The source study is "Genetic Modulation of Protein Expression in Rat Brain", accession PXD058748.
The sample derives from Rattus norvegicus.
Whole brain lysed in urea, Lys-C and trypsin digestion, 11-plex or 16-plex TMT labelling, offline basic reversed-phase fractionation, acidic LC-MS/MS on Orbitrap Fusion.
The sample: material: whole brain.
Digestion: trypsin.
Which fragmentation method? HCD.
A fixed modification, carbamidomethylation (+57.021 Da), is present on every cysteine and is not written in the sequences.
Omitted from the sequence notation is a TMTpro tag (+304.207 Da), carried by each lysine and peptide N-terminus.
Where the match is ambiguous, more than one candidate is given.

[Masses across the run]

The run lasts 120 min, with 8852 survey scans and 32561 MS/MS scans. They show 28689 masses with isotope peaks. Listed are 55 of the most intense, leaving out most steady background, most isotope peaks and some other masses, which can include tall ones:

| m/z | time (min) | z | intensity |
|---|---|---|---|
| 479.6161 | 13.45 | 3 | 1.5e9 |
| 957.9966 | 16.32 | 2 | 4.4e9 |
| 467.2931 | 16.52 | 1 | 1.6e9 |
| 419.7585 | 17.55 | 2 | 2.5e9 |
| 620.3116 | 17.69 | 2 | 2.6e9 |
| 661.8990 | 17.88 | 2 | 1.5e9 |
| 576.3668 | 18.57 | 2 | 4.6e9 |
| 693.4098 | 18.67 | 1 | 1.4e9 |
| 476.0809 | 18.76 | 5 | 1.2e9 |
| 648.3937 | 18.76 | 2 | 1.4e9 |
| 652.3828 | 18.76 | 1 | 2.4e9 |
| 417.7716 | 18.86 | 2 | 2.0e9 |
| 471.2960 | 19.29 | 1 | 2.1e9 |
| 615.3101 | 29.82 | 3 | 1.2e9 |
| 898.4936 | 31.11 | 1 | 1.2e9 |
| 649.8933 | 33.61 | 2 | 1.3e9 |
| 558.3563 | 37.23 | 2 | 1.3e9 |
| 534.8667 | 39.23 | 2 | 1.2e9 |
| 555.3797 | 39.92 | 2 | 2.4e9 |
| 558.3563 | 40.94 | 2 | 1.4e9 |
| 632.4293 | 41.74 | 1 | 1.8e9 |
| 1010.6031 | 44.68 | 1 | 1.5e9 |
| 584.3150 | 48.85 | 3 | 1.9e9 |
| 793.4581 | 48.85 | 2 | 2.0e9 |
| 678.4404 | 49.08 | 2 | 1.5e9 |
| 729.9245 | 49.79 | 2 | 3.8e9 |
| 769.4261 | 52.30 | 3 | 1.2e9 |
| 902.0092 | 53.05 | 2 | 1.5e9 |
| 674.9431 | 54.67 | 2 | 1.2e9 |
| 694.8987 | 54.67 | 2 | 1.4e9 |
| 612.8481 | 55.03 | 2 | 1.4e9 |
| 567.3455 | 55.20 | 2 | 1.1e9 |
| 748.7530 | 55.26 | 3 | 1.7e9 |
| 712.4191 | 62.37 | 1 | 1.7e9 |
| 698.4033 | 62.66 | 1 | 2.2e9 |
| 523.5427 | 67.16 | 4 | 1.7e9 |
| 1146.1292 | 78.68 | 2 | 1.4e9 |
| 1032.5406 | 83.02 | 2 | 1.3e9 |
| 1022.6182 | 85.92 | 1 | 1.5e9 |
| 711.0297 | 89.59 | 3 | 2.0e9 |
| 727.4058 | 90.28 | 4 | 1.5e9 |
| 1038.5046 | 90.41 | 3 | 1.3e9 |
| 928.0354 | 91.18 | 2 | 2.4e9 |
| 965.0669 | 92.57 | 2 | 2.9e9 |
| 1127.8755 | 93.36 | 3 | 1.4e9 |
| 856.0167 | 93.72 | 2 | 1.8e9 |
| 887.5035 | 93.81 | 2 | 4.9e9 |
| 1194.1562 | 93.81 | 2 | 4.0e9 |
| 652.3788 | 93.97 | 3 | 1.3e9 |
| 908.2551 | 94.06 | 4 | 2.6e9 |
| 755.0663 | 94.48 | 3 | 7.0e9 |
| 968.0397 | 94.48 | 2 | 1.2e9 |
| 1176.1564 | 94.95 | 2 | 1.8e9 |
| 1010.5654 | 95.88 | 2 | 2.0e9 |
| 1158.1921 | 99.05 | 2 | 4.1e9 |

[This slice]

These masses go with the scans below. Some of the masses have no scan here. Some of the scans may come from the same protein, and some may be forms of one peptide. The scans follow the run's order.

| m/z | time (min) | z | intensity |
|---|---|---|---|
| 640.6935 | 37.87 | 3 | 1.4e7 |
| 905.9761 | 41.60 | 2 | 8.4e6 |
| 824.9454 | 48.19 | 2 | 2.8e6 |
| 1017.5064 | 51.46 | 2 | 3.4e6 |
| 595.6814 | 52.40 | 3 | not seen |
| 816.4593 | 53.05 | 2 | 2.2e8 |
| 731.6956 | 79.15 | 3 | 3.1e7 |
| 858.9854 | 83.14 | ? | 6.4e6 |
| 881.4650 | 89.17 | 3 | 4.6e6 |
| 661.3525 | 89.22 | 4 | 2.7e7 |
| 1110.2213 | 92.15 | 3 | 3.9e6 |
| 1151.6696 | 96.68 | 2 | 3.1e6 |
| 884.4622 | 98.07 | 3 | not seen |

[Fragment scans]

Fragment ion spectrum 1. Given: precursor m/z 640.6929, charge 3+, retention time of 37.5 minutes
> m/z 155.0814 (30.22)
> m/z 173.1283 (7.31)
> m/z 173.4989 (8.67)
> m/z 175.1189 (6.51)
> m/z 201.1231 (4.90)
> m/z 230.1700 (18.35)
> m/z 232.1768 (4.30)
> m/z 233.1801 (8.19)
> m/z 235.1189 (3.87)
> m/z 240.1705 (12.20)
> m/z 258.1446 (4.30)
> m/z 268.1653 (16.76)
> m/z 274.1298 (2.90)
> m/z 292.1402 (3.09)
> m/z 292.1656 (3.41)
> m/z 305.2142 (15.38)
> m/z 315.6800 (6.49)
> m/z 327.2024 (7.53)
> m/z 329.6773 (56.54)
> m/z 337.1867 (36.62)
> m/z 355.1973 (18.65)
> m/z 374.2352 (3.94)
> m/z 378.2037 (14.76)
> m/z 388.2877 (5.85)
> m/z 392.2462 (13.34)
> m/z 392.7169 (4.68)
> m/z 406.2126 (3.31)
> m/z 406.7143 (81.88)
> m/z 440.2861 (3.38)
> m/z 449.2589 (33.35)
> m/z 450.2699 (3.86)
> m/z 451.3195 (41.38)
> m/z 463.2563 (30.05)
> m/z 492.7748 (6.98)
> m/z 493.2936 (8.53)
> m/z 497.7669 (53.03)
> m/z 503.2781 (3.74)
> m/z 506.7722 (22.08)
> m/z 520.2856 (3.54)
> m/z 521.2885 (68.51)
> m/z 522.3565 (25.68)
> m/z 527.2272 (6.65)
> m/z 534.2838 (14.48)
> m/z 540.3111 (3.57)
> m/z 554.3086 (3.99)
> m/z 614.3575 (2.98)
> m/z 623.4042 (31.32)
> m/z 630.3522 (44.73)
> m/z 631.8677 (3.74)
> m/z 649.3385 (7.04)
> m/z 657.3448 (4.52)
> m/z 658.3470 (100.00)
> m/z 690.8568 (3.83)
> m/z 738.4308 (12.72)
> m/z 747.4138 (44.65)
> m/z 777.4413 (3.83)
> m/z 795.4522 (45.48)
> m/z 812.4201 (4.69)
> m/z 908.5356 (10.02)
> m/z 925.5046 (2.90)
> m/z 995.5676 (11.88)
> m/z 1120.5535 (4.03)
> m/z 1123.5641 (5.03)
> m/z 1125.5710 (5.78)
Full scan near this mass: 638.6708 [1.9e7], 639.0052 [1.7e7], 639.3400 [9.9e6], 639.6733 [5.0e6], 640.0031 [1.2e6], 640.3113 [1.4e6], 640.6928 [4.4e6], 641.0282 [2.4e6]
Shortlist:
1. SEHPGLSIGDTAK [0.99]
Protein: High mobility group protein B2 (Hmgb2, P52925)
What each peak is:
mz,ion
155.0814,internal PG
173.1283,internal LS-28
201.1231,internal LS
235.1189,internal HP
258.1446,internal GLS
268.1653,internal PGL
292.1402,internal HPG
305.2142,whole tag
329.6773,b3(2+)
355.1973,internal PGLS
378.2037,b4(2+)
392.2462,b1
406.7143,b5(2+)
451.3195,y1
463.2563,b6(2+)
493.2936,a2
497.7669,b7-18(2+)
503.2781,b2-18
506.7722,b7(2+)
521.2885,b2
522.3565,y2
554.3086,b8-18(2+)
623.4042,y3
630.3522,a3
631.8677,y10(2+)
649.3385,b10(2+)
658.3470,b3
690.8568,b11-18(2+)
738.4308,y4
777.4413,y5-18
795.4522,y5
812.4201,b5
908.5356,y6
925.5046,b6
995.5676,y7

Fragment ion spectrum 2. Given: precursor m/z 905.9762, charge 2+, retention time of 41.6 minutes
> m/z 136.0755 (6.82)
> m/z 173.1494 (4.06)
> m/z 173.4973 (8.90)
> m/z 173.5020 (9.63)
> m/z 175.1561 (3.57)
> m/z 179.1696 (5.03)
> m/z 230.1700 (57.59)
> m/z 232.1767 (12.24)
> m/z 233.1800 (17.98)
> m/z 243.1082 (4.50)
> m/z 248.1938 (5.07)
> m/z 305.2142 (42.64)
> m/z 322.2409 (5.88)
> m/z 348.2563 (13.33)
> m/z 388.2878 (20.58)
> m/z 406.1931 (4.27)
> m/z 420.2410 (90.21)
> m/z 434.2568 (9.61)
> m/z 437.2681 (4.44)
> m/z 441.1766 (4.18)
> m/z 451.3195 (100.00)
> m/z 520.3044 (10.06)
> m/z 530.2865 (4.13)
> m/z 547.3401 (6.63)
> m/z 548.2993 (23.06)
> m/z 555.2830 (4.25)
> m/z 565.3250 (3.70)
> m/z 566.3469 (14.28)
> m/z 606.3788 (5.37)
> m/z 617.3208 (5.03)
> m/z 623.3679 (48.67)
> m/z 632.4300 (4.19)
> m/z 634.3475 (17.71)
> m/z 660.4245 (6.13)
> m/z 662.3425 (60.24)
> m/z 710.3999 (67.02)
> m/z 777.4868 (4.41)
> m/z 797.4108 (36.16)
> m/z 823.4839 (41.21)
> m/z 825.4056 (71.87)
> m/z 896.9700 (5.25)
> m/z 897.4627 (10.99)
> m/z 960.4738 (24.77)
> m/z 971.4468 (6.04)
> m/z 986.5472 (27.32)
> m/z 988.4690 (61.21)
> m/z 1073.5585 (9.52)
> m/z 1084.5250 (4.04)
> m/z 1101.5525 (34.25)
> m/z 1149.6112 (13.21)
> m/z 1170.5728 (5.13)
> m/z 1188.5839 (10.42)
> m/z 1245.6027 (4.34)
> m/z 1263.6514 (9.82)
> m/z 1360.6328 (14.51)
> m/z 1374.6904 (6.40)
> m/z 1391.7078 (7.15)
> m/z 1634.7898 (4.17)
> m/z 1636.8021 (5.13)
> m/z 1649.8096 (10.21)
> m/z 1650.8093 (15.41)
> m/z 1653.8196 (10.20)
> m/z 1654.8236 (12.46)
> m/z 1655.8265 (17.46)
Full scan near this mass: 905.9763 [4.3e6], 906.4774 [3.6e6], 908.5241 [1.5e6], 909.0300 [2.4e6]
Shortlist:
1. DQNYYLSGDK [0.99]
Protein: Bardet-Biedl syndrome 7 protein homolog (Bbs7, Q66H90)
What each peak is:
mz,ion
136.0755,Imm-Y
243.1082,internal QN
305.2142,whole tag
420.2410,b1
441.1766,internal NYY
451.3195,y1
520.3044,a2
530.2865,b2-18
548.2993,b2
566.3469,y2
623.3679,y3
634.3475,a3
662.3425,b3
710.3999,y4
797.4108,a4
823.4839,y5
825.4056,b4
896.9700,prec-18(2+)
897.4627,prec-17(2+)
960.4738,a5
971.4468,b5-17
986.5472,y6
988.4690,b5
1073.5585,a6
1084.5250,b6-17
1101.5525,b6
1149.6112,y7
1170.5728,b7-18
1188.5839,b7
1245.6027,b8
1263.6514,y8
1360.6328,b9
1374.6904,y9-17
1391.7078,y9

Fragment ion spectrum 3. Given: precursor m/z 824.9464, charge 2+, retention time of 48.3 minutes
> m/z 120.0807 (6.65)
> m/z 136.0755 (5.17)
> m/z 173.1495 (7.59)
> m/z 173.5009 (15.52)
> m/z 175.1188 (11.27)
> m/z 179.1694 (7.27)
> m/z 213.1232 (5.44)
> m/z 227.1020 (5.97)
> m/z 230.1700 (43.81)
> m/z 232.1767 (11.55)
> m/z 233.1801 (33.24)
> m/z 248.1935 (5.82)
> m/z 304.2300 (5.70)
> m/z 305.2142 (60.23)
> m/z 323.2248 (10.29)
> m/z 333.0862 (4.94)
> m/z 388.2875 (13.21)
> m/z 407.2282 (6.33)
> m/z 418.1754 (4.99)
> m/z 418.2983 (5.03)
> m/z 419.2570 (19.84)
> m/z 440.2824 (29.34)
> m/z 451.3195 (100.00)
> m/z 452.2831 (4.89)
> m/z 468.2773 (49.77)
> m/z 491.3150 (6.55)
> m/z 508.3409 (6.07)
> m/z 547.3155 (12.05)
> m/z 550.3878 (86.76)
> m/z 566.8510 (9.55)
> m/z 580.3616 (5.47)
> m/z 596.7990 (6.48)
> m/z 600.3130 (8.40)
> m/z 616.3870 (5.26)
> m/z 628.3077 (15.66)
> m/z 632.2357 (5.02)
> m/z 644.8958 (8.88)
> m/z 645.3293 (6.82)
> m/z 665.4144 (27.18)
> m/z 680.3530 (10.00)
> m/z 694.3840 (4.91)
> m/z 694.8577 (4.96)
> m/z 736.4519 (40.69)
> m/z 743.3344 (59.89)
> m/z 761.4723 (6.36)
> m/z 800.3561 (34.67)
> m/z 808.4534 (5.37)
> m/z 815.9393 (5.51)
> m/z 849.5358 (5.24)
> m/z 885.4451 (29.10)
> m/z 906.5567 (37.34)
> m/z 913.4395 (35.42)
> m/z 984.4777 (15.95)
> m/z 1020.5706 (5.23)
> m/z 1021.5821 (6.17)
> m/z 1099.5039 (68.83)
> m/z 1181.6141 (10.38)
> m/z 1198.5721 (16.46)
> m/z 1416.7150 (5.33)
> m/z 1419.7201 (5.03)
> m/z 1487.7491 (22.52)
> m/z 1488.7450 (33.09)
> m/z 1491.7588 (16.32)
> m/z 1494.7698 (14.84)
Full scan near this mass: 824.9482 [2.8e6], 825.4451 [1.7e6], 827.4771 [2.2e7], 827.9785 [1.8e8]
Shortlist:
1. YCDGIADVK [0.99]
Protein: Protein SGT1 homolog (Sugt1, B0BN85)
What each peak is:
mz,ion
136.0755,Imm-Y
305.2142,whole tag
333.0862,internal CDG
440.2824,a1
451.3195,y1
468.2773,b1
550.3878,y2
600.3130,a2
628.3077,b2
665.4144,y3
736.4519,y4
743.3344,b3
800.3561,b4
815.9393,prec-18(2+)
849.5358,y5
885.4451,a5
906.5567,y6
913.4395,b5
984.4777,b6
1021.5821,y7
1099.5039,b7
1181.6141,y8
1198.5721,b8

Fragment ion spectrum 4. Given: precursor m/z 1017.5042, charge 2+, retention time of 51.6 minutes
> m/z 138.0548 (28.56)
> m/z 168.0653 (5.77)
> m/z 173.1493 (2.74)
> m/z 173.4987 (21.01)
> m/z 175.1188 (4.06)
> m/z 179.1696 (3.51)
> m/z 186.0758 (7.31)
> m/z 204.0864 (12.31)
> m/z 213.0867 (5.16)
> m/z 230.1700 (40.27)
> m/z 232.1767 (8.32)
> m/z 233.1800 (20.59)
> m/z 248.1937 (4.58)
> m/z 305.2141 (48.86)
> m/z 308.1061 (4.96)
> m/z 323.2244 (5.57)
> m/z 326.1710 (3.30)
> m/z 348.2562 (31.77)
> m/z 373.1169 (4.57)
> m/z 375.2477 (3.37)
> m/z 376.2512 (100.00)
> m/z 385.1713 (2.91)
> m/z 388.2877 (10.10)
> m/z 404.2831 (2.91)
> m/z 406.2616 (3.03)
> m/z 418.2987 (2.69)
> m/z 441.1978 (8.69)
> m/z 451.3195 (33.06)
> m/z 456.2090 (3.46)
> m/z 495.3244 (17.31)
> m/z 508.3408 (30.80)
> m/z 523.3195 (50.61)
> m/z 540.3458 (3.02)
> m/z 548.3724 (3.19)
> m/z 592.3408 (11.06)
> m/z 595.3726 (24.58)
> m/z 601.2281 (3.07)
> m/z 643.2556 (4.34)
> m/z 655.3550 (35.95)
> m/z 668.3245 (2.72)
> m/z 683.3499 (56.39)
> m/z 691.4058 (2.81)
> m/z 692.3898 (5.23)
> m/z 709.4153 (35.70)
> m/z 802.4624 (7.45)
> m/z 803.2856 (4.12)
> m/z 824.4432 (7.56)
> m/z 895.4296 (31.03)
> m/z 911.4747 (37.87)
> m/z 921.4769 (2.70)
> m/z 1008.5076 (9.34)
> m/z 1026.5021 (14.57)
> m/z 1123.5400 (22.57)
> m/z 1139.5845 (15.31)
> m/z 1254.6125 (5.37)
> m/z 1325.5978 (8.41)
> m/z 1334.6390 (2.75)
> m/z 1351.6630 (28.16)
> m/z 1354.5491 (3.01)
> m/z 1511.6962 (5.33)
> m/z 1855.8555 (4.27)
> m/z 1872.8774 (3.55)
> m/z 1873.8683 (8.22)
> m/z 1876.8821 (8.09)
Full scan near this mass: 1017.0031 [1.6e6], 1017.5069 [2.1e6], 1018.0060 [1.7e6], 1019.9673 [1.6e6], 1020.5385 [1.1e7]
Shortlist:
1. AFCPDLDSDNSGK [0.99]
Protein: Zinc transporter ZIP6 (Slc39a6, Q4V887)
What each peak is:
mz,ion
213.0867,internal PD
305.2141,whole tag
308.1061,internal FC
326.1710,internal PDL
348.2562,a1
373.1169,internal CPD
376.2512,b1
441.1978,internal PDLD
451.3195,y1
495.3244,a2
508.3408,y2
523.3195,b2
595.3726,y3
643.2556,internal PDLDSD
655.3550,a3
683.3499,b3
691.4058,y4-18
692.3898,y4-17
709.4153,y4
824.4432,y5
895.4296,b5
911.4747,y6
1008.5076,b6
1026.5021,y7
1123.5400,b7
1139.5845,y8
1254.6125,y9
1325.5978,b9
1334.6390,y10-17
1351.6630,y10
1511.6962,y11

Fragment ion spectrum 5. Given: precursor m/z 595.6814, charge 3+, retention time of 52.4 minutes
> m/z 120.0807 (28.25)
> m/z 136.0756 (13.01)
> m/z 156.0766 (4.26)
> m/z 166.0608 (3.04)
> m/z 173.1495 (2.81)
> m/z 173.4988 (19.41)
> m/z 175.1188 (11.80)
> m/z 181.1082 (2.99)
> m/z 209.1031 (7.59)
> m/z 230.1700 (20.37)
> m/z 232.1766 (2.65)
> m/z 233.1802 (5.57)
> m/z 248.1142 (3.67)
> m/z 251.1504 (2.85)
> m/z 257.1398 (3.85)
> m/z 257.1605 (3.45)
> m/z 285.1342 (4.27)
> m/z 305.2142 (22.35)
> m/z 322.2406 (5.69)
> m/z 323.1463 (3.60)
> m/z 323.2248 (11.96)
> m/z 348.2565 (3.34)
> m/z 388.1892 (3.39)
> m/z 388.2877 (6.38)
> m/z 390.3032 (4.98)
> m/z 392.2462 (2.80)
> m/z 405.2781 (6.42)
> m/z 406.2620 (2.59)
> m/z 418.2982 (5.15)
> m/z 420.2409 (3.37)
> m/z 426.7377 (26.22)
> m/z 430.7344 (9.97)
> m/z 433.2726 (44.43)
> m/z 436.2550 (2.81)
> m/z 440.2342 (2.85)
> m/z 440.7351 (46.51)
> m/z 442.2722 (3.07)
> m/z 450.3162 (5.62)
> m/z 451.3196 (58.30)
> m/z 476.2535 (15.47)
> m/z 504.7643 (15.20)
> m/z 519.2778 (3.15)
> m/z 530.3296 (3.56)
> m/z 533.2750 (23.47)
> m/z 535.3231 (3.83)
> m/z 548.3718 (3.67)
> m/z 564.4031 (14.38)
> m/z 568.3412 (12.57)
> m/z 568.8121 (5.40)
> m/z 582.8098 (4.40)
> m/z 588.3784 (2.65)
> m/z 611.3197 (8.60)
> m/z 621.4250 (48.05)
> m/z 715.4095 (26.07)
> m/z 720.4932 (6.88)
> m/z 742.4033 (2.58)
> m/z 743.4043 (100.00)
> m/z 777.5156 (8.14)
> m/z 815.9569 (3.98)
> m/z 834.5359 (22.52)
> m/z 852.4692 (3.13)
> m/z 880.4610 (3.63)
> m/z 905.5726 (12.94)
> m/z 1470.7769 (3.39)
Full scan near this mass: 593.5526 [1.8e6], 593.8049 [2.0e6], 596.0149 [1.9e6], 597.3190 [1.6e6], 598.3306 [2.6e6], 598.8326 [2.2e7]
Shortlist:
1. QYFHAGGVGLK [0.99]
Protein: Protein unc-13 homolog A (Unc13a, Q62768)
What each peak is:
mz,ion
120.0807,Imm-F
136.0756,Imm-Y
181.1082,internal HA-28
209.1031,internal HA
257.1398,internal FH-28
285.1342,internal FH
305.2142,whole tag
323.1463,internal HAGG
405.2781,a1
433.2726,b1
440.7351,b4(2+)
451.3196,y1
476.2535,b5(2+)
504.7643,b6(2+)
533.2750,b7(2+)
564.4031,y2
568.3412,a2
582.8098,b8(2+)
611.3197,b9(2+)
621.4250,y3
715.4095,a3
720.4932,y4
743.4043,b3
777.5156,y5
834.5359,y6
852.4692,a4
880.4610,b4
905.5726,y7

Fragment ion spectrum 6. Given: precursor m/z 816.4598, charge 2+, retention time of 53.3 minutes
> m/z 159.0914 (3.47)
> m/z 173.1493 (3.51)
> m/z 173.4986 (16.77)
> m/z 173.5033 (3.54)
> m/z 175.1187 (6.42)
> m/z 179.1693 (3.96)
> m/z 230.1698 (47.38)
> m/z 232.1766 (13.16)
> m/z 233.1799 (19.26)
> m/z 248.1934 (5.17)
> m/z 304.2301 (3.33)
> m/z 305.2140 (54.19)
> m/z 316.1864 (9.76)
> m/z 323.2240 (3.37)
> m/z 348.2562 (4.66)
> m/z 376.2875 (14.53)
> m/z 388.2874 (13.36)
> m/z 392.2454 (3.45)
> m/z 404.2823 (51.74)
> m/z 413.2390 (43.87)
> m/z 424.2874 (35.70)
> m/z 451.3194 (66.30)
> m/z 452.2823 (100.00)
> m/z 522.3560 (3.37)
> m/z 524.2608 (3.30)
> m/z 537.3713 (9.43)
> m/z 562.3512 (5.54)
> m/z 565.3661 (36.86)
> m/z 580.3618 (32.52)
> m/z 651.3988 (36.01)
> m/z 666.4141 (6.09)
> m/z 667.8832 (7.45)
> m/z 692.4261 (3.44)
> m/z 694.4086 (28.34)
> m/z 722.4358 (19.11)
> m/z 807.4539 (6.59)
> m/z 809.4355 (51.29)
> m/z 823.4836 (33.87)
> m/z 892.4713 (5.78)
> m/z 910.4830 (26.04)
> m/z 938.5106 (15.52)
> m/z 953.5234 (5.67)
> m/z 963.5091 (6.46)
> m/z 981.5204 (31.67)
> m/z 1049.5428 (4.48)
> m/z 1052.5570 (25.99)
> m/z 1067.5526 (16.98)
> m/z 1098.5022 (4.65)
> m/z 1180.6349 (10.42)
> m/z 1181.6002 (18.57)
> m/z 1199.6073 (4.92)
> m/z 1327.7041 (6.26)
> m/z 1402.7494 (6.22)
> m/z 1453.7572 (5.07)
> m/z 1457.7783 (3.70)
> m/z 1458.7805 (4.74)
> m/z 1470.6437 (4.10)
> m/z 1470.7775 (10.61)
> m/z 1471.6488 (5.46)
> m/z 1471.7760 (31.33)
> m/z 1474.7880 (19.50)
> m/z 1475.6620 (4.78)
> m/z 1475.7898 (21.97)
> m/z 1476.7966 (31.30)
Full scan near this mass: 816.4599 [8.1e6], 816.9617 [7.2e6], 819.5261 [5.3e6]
Shortlist:
1. FIEDTAAEK [0.99]
Protein: Aminoacylase-1A (Acy1a, Q6AYS7)
What each peak is:
mz,ion
305.2140,whole tag
424.2874,a1
451.3194,y1
452.2823,b1
537.3713,a2
562.3512,y2-18
565.3661,b2
580.3618,y2
651.3988,y3
666.4141,a3
694.4086,b3
722.4358,y4
807.4539,prec-18(2+)
809.4355,b4
823.4836,y5
892.4713,b5-18
910.4830,b5
938.5106,y6
953.5234,a6
963.5091,b6-18
981.5204,b6
1049.5428,y7-18
1052.5570,b7
1067.5526,y7
1180.6349,y8
1181.6002,b8

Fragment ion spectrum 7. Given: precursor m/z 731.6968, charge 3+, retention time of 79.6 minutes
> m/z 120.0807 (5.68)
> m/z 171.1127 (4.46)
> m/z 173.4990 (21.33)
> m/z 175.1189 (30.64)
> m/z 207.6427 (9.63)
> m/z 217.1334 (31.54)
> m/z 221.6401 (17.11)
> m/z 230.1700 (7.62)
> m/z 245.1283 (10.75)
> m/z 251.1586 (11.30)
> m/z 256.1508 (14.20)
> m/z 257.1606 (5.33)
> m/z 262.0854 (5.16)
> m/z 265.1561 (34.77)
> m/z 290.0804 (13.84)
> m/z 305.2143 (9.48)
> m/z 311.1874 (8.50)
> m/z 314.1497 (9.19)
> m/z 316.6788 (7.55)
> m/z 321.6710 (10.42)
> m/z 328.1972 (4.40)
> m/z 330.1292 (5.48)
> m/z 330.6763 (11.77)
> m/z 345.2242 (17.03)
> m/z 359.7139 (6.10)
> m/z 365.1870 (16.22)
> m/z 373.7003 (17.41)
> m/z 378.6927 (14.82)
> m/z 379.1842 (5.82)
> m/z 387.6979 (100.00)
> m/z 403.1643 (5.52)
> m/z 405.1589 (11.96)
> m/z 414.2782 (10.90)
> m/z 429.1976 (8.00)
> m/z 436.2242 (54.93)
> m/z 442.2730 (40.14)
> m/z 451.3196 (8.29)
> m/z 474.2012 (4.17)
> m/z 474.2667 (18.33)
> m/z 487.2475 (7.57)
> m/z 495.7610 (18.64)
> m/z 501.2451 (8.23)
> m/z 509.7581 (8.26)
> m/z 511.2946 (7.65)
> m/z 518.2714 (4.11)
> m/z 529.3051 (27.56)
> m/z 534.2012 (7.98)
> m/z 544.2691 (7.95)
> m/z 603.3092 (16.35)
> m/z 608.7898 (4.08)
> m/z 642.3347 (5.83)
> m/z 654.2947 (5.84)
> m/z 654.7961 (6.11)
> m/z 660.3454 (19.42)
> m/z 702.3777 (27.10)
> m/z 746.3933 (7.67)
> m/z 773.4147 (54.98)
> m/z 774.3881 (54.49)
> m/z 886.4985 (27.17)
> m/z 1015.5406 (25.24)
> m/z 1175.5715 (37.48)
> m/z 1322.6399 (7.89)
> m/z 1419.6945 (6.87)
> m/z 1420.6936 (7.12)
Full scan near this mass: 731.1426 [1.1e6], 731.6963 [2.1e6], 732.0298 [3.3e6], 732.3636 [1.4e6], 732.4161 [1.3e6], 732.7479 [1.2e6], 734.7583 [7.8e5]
Shortlist:
1. HSMNPFCEIAVEEAVR [0.99]
Protein: Electron transfer flavoprotein subunit beta (Etfb, Q68FU3)
What each peak is:
mz,ion
120.0807,Imm-F
171.1127,internal AV
175.1189,y1
217.1334,internal PF-28
221.6401,b1(2+)
245.1283,internal PF
256.1508,b2-18(2+)
257.1606,y2-17
262.0854,internal CE-28
265.1561,b2(2+)
290.0804,internal CE
305.2143,whole tag
321.6710,b3-18(2+)
328.1972,y3-17
330.1292,internal EEA
330.6763,b3(2+)
345.2242,y3
378.6927,b4-18(2+)
379.1842,b4-17(2+)
387.6979,b4(2+)
403.1643,internal CEI
405.1589,internal PFC
414.2782,a1
429.1976,internal AVEE
436.2242,b5(2+)
442.2730,b1
474.2012,internal CEIA
474.2667,y4
501.2451,b6-17(2+)
509.7581,b6(2+)
511.2946,b2-18
529.3051,b2
534.2012,internal PFCE
603.3092,y5
642.3347,b3-18
654.2947,b8(2+)
654.7961,b8(2+) isotope
660.3454,b3
702.3777,y6
746.3933,a4
773.4147,y7
774.3881,b4
886.4985,y8
1015.5406,y9
1175.5715,y10
1322.6399,y11
1419.6945,y12
1420.6936,y12 isotope

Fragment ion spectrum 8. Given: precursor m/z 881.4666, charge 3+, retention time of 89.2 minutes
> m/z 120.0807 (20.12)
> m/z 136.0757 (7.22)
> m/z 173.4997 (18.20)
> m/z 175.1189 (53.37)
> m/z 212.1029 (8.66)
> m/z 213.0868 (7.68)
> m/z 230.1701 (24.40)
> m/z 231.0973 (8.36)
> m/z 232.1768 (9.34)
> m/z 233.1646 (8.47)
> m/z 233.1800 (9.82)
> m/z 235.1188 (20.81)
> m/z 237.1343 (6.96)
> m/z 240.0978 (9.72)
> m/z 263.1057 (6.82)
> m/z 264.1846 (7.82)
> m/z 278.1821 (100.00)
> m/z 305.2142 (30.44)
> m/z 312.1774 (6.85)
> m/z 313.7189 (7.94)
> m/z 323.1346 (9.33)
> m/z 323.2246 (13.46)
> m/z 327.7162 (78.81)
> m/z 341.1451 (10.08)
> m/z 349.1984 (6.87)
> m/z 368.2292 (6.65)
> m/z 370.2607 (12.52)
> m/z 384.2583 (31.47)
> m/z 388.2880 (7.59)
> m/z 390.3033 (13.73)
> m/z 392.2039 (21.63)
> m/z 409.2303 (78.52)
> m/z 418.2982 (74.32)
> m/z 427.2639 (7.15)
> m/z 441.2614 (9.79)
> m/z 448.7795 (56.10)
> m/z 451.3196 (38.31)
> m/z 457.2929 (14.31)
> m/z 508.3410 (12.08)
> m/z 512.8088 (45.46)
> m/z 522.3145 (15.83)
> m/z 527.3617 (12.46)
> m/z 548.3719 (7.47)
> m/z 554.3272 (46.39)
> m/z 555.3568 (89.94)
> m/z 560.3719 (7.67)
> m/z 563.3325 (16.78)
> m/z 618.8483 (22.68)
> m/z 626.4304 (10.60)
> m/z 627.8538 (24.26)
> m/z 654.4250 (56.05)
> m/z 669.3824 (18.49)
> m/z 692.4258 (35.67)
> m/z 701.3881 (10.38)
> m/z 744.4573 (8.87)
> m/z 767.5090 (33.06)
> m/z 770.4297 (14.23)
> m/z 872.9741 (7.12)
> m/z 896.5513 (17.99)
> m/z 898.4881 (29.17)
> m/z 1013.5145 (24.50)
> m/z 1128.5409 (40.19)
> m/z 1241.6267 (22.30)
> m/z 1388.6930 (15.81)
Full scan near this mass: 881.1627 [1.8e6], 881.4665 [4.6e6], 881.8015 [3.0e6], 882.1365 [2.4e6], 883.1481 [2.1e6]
Shortlist:
1. IHVIEQTEFIDDQTFLPHR [0.99]
Protein: Rho GTPase-activating protein 5 (Arhgap5, A6HBI5)
What each peak is:
mz,ion
120.0807,Imm-F
175.1189,y1
213.0868,internal TE-18
231.0973,internal TE
235.1188,internal PH
237.1343,internal HV
278.1821,b2(2+)
305.2142,whole tag
312.1774,y2
327.7162,b3(2+)
384.2583,b4(2+)
390.3033,a1
392.2039,y3-17
409.2303,y3
418.2982,b1
448.7795,b5(2+)
512.8088,b6(2+)
522.3145,y4
527.3617,a2
554.3272,b7-18(2+)
555.3568,b2
563.3325,b7(2+)
618.8483,b8-18(2+)
626.4304,a3
627.8538,b8(2+)
654.4250,b3
669.3824,y5
701.3881,b9(2+)
767.5090,b4
770.4297,y6
896.5513,b5
898.4881,y7
1013.5145,y8
1128.5409,y9
1241.6267,y10
1388.6930,y11

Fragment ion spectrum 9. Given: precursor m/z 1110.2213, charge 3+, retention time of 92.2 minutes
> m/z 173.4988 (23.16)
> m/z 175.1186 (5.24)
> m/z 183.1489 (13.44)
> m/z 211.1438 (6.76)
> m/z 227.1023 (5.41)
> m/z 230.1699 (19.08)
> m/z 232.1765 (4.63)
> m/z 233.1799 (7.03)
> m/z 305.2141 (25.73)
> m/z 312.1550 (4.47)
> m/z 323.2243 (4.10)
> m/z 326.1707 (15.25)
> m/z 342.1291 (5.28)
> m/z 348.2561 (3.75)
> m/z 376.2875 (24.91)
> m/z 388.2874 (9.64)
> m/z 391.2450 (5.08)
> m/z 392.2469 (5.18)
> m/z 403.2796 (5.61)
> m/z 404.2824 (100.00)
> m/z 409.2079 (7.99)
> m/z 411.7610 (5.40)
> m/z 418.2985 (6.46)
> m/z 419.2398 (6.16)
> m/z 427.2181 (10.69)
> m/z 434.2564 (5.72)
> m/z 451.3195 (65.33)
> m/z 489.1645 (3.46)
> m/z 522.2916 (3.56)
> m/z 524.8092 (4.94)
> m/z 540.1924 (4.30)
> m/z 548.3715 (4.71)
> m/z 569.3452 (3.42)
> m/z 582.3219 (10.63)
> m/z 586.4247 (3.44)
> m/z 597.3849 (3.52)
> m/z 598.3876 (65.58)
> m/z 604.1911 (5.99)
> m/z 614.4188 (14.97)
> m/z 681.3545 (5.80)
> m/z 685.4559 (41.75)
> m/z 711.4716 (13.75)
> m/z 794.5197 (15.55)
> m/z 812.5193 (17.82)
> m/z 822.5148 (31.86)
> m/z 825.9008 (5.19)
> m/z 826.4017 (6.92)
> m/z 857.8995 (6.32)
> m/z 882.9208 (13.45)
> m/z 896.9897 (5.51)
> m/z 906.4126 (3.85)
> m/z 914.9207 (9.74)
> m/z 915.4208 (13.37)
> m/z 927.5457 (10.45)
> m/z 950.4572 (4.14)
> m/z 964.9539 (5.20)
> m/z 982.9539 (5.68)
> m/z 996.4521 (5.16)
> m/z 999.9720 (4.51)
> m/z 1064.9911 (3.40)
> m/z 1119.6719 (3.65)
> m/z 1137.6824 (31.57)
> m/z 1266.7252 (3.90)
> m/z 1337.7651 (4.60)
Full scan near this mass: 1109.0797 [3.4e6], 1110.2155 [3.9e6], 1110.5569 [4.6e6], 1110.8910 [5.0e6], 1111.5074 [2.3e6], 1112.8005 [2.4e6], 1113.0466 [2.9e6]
Shortlist:
1. VPLAHPEDM[Oxidation]DSSDNYAEPLDTIFK [0.99]
Protein: Rho GTPase-activating protein 5 (Arhgap5, A6HBI5)
What each peak is:
mz,ion
183.1489,internal PL-28
211.1438,internal PL
227.1023,internal PE
305.2141,whole tag
326.1707,internal PLD
342.1291,internal PED
376.2875,a1
404.2824,b1
411.7610,b5(2+)
419.2398,internal PLAH
427.2181,internal PLDT
451.3195,y1
489.1645,internal PEDM[Oxidation]
524.8092,b7(2+)
569.3452,y7(2+)
582.3219,b8(2+)
586.4247,a3
598.3876,y2
604.1911,internal PEDM[Oxidation]D
614.4188,b3
685.4559,b4
711.4716,y3
794.5197,a5
812.5193,y4
822.5148,b5
857.8995,b13(2+)
906.4126,b14-17(2+)
914.9207,b14(2+)
915.4208,b14(2+) isotope
927.5457,y5
996.4521,b15(2+)
1119.6719,y7-18
1137.6824,y7
1266.7252,y8
1337.7651,y9

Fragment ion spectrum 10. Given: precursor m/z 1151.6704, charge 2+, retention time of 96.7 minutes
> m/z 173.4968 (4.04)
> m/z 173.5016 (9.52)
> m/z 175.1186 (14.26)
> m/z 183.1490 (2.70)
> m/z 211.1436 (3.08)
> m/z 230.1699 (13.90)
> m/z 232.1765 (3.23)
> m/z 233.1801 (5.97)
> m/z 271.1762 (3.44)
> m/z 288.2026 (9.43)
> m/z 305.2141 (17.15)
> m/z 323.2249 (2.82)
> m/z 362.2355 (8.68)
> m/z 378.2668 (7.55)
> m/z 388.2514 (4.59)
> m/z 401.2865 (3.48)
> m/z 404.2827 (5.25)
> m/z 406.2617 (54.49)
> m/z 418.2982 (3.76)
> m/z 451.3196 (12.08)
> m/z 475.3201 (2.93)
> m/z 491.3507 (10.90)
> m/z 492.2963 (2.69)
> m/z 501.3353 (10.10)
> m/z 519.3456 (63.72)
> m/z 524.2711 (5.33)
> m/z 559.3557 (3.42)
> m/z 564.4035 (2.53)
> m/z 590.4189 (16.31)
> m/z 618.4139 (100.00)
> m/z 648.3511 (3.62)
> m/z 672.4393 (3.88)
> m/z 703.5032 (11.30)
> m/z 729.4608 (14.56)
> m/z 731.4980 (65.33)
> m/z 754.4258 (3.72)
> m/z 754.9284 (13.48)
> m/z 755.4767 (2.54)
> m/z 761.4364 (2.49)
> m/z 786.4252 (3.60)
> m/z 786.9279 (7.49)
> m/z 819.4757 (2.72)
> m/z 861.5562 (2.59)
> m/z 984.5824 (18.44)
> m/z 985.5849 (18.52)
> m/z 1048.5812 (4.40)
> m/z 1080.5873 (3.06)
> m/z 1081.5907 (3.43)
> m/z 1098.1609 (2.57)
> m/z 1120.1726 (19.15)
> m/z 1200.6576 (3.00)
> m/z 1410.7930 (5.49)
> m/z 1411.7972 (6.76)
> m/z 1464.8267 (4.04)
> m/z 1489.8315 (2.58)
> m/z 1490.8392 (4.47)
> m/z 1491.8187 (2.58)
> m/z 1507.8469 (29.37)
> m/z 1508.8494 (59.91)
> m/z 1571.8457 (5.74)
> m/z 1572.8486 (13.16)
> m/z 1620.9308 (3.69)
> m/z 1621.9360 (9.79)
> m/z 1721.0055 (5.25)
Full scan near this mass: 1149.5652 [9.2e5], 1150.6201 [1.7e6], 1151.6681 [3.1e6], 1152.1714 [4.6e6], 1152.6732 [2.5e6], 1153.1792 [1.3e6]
Shortlist:
1. TIVLPPLTDQTM[Oxidation]IGTLLR [0.99]
Protein: Protein unc-13 homolog A (Unc13a, Q62768)
What each peak is:
mz,ion
175.1186,y1
183.1490,internal LP-28
211.1436,internal LP
271.1762,y2-17
288.2026,y2
305.2141,whole tag
378.2668,a1
401.2865,y3
406.2617,b1
491.3507,a2
501.3353,b2-18
519.3456,b2
524.2711,internal PPLTD
559.3557,y5
590.4189,a3
618.4139,b3
672.4393,y6
703.5032,a4
731.4980,b4
754.4258,y14-64(2+)
755.4767,y7-64
786.4252,y14(2+)
819.4757,y7
984.5824,y9-64
985.5849,y9-64 isotope
1048.5812,y9
1200.6576,y11-64
1410.7930,y13-64
1411.7972,y13-64 isotope
1507.8469,y14-64
1571.8457,y14
1620.9308,y15-64

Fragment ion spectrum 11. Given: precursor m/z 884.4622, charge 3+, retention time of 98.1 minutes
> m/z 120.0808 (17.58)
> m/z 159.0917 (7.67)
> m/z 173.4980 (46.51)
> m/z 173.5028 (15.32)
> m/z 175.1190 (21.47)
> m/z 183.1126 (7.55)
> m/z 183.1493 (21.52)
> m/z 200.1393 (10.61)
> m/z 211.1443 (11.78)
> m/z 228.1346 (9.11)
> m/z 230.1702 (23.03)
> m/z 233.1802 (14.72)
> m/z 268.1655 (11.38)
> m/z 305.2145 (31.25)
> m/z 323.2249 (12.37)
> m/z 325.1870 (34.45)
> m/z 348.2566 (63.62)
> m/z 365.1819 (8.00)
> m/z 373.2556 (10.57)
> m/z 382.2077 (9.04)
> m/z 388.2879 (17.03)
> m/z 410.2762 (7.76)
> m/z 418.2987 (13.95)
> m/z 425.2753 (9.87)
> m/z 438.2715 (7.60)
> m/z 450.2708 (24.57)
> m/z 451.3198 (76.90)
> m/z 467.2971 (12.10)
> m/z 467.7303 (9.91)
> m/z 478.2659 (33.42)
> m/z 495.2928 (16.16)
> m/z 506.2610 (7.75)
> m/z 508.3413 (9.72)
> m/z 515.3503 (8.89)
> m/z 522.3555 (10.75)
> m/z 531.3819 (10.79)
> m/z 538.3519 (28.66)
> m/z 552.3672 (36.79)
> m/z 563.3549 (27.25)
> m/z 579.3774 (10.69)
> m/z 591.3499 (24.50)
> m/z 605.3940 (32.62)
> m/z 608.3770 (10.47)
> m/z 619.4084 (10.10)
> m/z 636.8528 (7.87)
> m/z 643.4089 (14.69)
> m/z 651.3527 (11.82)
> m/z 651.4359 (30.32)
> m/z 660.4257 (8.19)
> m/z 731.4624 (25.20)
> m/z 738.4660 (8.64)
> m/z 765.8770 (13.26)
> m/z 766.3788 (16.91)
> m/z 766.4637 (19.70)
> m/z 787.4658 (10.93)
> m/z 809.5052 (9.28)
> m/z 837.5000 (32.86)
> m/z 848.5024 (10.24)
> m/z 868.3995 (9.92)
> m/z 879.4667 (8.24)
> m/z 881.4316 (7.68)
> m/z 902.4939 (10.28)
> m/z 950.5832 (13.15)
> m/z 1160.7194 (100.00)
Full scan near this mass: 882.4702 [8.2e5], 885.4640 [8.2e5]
Shortlist:
1. LLEAVEM[Oxidation]EEDDFTASLSK [0.90]
Protein: Voltage-dependent calcium channel subunit alpha-2/delta-1 (Cacna2d1, P54290)
What each peak is:
mz,ion
120.0808,Imm-F
305.2145,whole tag
418.2987,b1
451.3198,y1
531.3819,b2
538.3519,y2
651.4359,y3
660.4257,b3
731.4624,b4
738.4660,y4
809.5052,y5

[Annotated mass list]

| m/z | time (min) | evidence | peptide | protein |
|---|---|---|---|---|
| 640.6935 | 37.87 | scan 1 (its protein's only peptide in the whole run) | SEHPGLSIGDTAK | Hmgb2 (rests on one peptide) |
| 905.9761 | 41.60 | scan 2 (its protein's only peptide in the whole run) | DQNYYLSGDK | Bbs7 (rests on one peptide) |
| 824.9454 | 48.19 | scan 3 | YCDGIADVK | Sugt1 |
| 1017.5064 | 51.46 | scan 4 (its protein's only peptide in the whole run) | AFCPDLDSDNSGK | Slc39a6 (rests on one peptide) |
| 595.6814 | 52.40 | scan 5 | QYFHAGGVGLK | Unc13a |
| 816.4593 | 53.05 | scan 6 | FIEDTAAEK | Acy1a |
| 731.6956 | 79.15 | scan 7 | HSMNPFCEIAVEEAVR | Etfb |
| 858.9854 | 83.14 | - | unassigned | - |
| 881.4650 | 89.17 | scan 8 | IHVIEQTEFIDDQTFLPHR | Arhgap5 |
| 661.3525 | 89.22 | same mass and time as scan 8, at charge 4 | IHVIEQTEFIDDQTFLPHR | Arhgap5 |
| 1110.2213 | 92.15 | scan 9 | VPLAHPEDM[Oxidation]DSSDNYAEPLDTIFK | Arhgap5 |
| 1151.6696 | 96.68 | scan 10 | TIVLPPLTDQTM[Oxidation]IGTLLR | Unc13a |
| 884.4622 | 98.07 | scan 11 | LLEAVEM[Oxidation]EEDDFTASLSK | Cacna2d1 |

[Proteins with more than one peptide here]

- Scans 5 and 10: 2 peptides of Protein unc-13 homolog A (Unc13a, Q62768). These scans cover residues 1402-1419 and 1484-1494 of its 1735 residues.
- Scans 8 and 9: 2 peptides of Rho GTPase-activating protein 5 (Arhgap5, A6HBI5). These scans cover residues 90-108 and 1077-1100 of its 1503 residues.